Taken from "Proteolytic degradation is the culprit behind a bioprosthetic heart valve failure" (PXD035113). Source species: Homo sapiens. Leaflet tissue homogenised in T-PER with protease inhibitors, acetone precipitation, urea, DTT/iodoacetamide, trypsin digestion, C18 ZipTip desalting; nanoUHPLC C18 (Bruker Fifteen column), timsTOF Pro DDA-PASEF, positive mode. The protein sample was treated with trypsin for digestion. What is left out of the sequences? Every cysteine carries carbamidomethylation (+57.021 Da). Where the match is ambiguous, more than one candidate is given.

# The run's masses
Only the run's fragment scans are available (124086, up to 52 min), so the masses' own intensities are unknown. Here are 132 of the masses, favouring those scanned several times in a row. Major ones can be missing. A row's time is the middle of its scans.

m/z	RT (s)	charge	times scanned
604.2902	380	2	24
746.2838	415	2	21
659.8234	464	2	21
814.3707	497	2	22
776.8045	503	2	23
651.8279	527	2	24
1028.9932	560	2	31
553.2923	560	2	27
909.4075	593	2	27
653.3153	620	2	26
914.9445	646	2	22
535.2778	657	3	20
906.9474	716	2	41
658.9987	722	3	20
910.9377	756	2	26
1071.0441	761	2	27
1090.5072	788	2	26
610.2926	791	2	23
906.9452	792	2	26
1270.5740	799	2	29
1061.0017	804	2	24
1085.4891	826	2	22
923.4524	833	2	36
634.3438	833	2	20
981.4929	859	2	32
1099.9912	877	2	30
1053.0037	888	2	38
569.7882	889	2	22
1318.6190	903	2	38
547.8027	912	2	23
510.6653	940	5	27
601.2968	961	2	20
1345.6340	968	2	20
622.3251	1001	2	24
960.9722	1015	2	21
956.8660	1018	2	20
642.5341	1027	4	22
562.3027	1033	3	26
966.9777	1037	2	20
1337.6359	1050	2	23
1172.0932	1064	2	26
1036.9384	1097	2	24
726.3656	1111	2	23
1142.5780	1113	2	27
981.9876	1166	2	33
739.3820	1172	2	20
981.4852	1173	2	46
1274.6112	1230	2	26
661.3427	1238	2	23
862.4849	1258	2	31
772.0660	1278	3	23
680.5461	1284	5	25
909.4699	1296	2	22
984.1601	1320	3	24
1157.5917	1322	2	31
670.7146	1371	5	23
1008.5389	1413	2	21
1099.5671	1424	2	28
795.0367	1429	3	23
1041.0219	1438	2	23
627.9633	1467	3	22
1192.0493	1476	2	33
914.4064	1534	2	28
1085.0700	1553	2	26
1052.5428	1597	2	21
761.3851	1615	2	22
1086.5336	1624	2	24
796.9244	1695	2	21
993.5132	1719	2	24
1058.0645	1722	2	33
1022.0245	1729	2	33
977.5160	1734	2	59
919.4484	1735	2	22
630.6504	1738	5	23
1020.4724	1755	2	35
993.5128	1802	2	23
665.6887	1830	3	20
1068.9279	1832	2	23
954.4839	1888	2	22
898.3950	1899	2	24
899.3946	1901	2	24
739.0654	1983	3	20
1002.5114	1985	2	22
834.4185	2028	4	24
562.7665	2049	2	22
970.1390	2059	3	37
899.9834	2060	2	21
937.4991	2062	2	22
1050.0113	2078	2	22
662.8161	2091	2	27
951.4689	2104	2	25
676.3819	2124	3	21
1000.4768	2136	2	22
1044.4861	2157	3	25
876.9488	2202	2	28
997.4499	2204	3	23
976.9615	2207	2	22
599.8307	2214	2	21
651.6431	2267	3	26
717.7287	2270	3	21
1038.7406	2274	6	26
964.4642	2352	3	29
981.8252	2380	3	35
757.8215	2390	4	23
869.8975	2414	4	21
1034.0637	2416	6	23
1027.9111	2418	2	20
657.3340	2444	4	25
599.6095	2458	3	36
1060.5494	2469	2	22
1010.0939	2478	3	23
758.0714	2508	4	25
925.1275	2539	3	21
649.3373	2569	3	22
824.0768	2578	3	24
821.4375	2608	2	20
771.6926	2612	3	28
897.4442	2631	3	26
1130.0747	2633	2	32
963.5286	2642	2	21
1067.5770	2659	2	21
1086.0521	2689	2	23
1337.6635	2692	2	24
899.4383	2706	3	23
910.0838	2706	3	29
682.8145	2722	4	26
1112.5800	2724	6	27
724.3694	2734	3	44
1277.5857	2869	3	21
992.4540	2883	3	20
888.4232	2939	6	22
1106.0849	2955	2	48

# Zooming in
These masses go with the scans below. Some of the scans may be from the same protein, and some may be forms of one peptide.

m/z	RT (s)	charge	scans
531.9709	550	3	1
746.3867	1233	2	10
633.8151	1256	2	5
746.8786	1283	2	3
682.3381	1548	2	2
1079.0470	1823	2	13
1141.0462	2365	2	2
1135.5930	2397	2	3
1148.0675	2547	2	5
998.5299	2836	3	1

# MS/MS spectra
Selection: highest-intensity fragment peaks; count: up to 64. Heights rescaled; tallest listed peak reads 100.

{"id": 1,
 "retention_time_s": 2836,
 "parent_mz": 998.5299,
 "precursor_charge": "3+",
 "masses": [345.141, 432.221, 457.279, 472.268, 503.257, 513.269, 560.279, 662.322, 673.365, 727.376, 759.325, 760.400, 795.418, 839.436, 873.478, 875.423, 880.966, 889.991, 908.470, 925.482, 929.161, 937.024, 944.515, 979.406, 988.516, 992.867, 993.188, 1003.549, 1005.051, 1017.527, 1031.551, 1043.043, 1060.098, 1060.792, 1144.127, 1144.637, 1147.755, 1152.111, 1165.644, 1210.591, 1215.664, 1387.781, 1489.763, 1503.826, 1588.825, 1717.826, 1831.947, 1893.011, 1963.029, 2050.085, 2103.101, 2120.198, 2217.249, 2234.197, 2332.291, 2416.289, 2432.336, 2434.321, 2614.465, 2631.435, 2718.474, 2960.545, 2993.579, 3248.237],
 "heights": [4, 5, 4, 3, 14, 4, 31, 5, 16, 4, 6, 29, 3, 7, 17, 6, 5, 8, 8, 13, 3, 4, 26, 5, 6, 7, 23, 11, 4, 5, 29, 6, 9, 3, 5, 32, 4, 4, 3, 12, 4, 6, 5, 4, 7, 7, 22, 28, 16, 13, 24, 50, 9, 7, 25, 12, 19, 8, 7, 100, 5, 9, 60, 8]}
Possible sequences: unknown

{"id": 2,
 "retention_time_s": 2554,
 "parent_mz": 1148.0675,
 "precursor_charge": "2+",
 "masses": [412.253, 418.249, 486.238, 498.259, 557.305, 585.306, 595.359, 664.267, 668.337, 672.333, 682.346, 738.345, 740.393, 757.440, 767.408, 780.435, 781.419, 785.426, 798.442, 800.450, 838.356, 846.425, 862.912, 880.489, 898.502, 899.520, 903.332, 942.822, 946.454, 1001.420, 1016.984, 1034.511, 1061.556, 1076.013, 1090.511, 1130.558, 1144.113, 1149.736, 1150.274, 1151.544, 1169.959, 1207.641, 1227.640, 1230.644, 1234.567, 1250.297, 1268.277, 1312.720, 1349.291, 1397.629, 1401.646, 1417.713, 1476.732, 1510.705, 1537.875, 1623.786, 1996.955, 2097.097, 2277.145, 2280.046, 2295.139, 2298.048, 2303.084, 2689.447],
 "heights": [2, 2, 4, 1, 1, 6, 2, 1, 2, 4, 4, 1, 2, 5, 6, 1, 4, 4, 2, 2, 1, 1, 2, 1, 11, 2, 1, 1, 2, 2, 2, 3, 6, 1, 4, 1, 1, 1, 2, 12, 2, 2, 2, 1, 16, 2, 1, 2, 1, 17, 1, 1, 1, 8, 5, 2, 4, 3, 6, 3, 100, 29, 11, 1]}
Possible sequences: unassigned

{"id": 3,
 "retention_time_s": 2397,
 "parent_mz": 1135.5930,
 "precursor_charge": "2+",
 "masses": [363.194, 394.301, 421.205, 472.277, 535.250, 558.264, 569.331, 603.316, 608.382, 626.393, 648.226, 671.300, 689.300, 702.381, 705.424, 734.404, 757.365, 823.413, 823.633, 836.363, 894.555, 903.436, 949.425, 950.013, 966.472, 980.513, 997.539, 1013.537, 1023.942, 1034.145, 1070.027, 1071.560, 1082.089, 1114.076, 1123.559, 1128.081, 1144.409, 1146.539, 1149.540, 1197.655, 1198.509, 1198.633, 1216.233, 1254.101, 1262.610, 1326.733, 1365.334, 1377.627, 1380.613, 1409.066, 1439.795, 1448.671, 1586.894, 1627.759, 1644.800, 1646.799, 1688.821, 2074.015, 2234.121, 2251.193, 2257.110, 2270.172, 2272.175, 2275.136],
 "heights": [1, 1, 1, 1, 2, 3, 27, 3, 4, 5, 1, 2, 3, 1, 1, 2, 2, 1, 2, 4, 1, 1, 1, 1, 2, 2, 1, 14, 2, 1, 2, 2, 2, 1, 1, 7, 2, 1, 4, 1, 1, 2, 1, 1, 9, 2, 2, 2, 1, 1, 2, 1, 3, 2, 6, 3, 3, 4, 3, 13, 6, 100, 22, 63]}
Possible sequences:
1. ILLQGTPVAQMTEDAVDAERL (confidence 85%)
Protein: Complement C3 (C3, P01024)
What each peak is:
y5: 603.316
y6: 702.381
y12: 1377.627
y13: 1448.671
y15: 1644.800
b6: 626.393
b20^2: 1070.027
y15-NH3: 1627.759
b6-H2O: 608.382
b7-H2O: 705.424
prec: 2270.172

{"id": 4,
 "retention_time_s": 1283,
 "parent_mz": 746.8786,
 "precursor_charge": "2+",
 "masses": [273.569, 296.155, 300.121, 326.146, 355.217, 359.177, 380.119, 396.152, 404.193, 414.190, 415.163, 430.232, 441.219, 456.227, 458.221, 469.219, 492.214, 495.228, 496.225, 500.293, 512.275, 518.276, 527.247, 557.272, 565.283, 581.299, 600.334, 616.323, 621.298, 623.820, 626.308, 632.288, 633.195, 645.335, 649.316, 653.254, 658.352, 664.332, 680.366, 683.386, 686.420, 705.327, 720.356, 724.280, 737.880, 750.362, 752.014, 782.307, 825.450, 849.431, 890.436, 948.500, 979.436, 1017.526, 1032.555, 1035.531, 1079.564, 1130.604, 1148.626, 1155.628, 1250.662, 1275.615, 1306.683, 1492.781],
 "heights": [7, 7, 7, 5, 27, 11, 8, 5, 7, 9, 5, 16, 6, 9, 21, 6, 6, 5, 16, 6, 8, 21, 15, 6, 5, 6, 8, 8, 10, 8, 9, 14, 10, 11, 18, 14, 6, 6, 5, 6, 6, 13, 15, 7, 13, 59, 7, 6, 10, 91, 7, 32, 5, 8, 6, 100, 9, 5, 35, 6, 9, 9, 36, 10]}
Possible sequences:
1. GQ(deam)GTLSVVTMYHAK (confidence 90%)
Protein: Complement C3 (C3, P01024)
What each peak is:
y4: 518.276
y5: 649.316
y6: 750.362
y7: 849.431
y8: 948.500
y9: 1035.531
y10: 1148.626
y12: 1306.683
b5: 458.221
b12: 1275.615
y5-NH3: 632.288
y9-H2O: 1017.526
y10-H2O: 1130.604
y11-H2O^2: 616.323
y12-NH3^2: 645.335
b6-H2O: 527.247
b7-H2O: 626.308
a5: 430.232
prec-H2O^2: 737.880
internal VTMY: 495.228

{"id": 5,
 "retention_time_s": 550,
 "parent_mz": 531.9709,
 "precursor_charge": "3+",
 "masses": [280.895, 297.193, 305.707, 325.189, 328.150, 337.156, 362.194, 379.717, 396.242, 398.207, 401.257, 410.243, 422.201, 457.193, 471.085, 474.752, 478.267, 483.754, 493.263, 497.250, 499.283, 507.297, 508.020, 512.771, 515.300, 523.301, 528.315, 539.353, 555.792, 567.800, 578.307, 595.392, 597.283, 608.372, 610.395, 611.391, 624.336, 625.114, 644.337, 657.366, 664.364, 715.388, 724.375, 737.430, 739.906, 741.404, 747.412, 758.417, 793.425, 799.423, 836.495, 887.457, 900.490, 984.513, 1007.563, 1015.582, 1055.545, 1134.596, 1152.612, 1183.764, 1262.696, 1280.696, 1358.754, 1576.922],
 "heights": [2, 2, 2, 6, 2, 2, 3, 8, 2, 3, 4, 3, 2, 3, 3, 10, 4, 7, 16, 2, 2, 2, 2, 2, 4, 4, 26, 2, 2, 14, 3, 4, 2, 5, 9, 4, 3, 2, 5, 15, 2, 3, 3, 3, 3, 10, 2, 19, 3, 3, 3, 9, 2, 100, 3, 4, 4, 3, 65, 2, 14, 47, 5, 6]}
Possible sequences:
1. VTIKPAPETEKRPQ (confidence 99%)
Protein: Complement C3 (C3, P01024)
What each peak is:
y4: 528.315
y5: 657.366
y6: 758.417
y6^2: 379.717
y7: 887.457
y8: 984.513
y9: 1055.545
y10: 1152.612
y11: 1280.696
b5: 539.353
b6: 610.395
b8: 836.495
y8-H2O^2: 483.754
y10-H2O: 1134.596
y10-H2O^2: 567.800
y11-H2O: 1262.696
internal KPA: 297.193
internal PET: 328.150
internal PETE: 457.193

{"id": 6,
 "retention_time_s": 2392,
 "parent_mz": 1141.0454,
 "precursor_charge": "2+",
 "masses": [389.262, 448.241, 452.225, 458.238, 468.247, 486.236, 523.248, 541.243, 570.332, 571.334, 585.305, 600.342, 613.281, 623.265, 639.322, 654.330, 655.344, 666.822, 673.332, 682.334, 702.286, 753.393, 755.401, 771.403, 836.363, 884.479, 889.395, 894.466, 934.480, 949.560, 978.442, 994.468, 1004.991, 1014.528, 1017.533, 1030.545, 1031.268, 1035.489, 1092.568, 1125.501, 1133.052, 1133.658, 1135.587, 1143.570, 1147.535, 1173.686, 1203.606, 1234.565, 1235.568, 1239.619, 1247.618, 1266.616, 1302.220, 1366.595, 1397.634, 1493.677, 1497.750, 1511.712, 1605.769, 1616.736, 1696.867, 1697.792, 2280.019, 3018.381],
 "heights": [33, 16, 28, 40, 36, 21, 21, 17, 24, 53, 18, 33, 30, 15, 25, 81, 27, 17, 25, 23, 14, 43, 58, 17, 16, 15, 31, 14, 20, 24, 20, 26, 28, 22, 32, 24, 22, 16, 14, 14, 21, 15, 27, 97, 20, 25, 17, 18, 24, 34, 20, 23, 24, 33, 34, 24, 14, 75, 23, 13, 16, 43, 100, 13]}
Possible sequences:
1. GLEWVSVIYSGGSTYYADSVK (confidence 90%)
Protein: Immunoglobulin heavy variable 3-53 (IGHV3-53, P01767)
What each peak is:
y4: 448.241
y6: 682.334
y11: 1147.535
y12: 1234.565
y13: 1397.634
b4: 486.236
b5: 585.305
b7: 771.403
b8: 884.479
y14-NH3: 1493.677
b6-H2O: 654.330
b7-H2O: 753.393
a4: 458.238
y12+i: 1235.568

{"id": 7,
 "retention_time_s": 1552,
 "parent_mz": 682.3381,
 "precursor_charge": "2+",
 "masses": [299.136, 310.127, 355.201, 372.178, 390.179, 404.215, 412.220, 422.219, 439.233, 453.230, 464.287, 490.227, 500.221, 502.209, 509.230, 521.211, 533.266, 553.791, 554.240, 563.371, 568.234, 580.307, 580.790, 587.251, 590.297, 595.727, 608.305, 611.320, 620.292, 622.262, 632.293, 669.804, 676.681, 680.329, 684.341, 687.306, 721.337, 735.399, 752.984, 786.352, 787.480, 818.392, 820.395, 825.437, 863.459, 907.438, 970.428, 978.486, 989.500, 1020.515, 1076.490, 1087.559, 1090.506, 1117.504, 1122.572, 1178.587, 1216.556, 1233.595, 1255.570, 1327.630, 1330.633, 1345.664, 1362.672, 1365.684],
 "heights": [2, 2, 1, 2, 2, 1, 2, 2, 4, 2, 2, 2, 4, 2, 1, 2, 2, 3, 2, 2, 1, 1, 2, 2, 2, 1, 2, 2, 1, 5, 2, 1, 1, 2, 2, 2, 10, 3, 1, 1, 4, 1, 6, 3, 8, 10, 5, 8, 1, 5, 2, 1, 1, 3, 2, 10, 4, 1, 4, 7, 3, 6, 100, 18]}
Possible sequences:
1. GQGTLSVVTMYHA (confidence 99%)
Protein: Complement C3 (C3, P01024)
What each peak is:
y3: 390.179
y4: 521.211
y5: 622.262
y6: 721.337
y7: 820.395
y8: 907.438
y9: 1020.515
y11: 1178.587
y11-H2O^2: 580.790
b5-H2O: 439.233
b9-H2O: 825.437

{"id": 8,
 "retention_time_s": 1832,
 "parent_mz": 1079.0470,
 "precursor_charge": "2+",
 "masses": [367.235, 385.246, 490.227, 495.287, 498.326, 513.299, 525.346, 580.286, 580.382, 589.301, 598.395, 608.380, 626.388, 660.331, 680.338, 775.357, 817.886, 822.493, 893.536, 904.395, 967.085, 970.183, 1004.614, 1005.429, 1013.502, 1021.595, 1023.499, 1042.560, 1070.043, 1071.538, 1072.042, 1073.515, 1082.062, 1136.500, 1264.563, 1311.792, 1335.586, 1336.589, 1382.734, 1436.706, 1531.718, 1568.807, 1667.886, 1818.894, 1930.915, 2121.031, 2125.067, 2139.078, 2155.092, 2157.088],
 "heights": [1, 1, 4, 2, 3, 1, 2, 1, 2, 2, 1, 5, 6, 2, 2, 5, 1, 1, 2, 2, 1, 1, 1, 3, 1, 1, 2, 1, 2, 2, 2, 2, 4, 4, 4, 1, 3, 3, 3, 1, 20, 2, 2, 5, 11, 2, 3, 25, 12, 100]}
Compared with scan 3, the neutral mass is about 113.09 Da lighter. Recurring here: scan 3's b6. Shifted by that mass: that scan's y5 to 490.227 (y4 here), y6 to 589.301 (y5 here), y12 to 1264.563 (y11 here), y13 to 1335.586 (y12 here), y15 to 1531.718 (y14 here).
Possible sequences:
1. ILLQGTPVAQMTEDAVDAER (confidence 98%)
Protein: Complement C3 (C3, P01024)
What each peak is:
y4: 490.227
y5: 589.301
y6: 660.331
y7: 775.357
y8: 904.395
y9: 1005.429
y10: 1136.500
y11: 1264.563
y12: 1335.586
y14: 1531.718
y18: 1930.915
b5: 525.346
b6: 626.388
b8: 822.493
b9: 893.536
b10: 1021.595
b13: 1382.734
b15: 1568.807
b16: 1667.886
y19-H2O^2: 1013.502
b6-H2O: 608.380
a6: 598.395
prec-H2O^2: 1070.043
prec: 2157.088
y12+i: 1336.589

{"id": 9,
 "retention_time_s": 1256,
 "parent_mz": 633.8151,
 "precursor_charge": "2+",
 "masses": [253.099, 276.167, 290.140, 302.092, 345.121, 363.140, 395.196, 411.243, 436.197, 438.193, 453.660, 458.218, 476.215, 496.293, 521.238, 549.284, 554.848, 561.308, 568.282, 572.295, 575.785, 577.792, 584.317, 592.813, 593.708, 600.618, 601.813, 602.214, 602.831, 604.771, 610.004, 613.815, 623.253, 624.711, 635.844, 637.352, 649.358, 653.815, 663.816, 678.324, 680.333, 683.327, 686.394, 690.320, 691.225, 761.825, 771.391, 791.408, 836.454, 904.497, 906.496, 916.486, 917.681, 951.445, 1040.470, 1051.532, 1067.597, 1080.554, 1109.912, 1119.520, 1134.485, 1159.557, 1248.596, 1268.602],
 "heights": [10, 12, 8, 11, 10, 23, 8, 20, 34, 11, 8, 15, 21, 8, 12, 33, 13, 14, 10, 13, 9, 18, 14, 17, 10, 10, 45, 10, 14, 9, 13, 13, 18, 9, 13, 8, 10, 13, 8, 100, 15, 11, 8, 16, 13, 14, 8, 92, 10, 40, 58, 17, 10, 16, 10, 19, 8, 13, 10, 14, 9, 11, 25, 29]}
Possible sequences:
1. NTM(ox)ILEICTR (confidence 99%)
Protein: Complement C3 (C3, P01024)
What each peak is:
y2: 276.167
y3: 436.197
y4: 549.284
y5: 678.324
y6: 791.408
y7: 904.497
y8: 1051.532
b3: 363.140
b4: 476.215
y9-NH3^2: 568.282
b3-H2O: 345.121
prec-CH4SO^2: 601.813

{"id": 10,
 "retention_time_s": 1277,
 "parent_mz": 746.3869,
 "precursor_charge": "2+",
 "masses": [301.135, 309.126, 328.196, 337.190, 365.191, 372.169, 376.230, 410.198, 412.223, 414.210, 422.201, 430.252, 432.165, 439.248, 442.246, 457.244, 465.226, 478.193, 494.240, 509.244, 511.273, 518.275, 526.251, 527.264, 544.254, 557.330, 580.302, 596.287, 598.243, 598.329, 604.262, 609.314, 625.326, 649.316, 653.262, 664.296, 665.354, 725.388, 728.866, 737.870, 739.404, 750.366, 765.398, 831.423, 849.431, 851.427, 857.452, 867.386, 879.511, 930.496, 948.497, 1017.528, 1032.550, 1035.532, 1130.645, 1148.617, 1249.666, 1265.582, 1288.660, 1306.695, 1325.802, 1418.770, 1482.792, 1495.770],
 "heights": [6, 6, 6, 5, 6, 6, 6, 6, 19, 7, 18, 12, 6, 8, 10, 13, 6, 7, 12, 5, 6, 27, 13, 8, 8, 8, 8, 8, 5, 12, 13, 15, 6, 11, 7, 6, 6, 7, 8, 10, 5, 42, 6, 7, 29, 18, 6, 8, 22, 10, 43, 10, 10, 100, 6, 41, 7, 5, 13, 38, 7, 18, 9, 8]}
Relative to scan 4, this peptide measures about 0.98 Da lighter. The peaks in common include that scan's y4, y5, y6, y7, y8, y9, y10 and y12. Moved by the same mass: scan 4's b5 to 457.244.
Possible sequences:
1. GQGTLSVVTMYHAK (confidence 99%)
Protein: Complement C3 (C3, P01024)
What each peak is:
y4: 518.275
y5: 649.316
y6: 750.366
y7: 849.431
y8: 948.497
y9: 1035.532
y10: 1148.617
y11: 1249.666
y12: 1306.695
b5: 457.244
y7-H2O: 831.423
y8-H2O: 930.496
y9-H2O: 1017.528
b8-NH3: 725.388
prec-NH3^2: 737.870
internal YHA: 372.169

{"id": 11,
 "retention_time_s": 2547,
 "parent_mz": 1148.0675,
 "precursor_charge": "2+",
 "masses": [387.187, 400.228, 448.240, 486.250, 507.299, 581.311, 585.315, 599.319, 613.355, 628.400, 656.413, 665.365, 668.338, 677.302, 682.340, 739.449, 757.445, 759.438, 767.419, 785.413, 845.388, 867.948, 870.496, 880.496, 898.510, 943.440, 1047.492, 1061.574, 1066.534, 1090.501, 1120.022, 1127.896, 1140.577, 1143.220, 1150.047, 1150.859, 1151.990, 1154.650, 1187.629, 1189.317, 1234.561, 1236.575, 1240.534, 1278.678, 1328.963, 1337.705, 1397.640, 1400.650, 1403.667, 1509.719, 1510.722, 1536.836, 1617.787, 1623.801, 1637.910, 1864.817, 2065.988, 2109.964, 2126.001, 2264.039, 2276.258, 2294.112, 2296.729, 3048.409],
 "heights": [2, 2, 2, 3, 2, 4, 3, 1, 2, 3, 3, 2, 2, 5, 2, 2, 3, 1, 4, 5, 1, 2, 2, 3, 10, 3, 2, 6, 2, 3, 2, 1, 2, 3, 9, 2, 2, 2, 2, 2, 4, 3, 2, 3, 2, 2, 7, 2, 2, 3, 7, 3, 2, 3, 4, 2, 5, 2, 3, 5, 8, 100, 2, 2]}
Possible sequences:
1. GLE(me)WVSVIYSGGSTYYADSVK (confidence 35%)
Protein: Immunoglobulin heavy variable 3-53 (IGHV3-53, P01767), if the peptide is right
What each peak is:
y4: 448.240
y6: 682.340
y7: 845.388
y10: 1090.501
y12: 1234.561
y13: 1397.640
y14: 1510.722
b5: 599.319
b7: 785.413
b8: 898.510
b9: 1061.574
b5-H2O: 581.311
b6-H2O: 668.338
b7-H2O: 767.419
b8-H2O: 880.496
b11-H2O: 1187.629

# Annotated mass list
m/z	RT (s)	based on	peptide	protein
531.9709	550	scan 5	VTIKPAPETEKRPQ	C3
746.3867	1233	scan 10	GQGTLSVVTMYHAK	C3
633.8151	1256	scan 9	NTM(ox)ILEICTR	C3
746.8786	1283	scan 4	GQ(deam)GTLSVVTMYHAK	C3
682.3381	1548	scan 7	GQGTLSVVTMYHA	C3
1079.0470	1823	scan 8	ILLQGTPVAQMTEDAVDAER	C3
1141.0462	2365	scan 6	GLEWVSVIYSGGSTYYADSVK	IGHV3-53
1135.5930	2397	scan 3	ILLQGTPVAQMTEDAVDAERL	C3
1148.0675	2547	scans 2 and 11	GLE(me)WVSVIYSGGSTYYADSVK (only a guess)	IGHV3-53, if the peptide is right
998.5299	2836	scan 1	unlabelled	-

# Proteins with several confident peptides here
- Scans 3, 4, 5, 7, 8, 9 and 10: 6 peptides of Complement C3 (C3, P01024). These scans cover residues 980-1000, 1338-1351, 1365-1378 and 1382-1391 of its 1663 residues.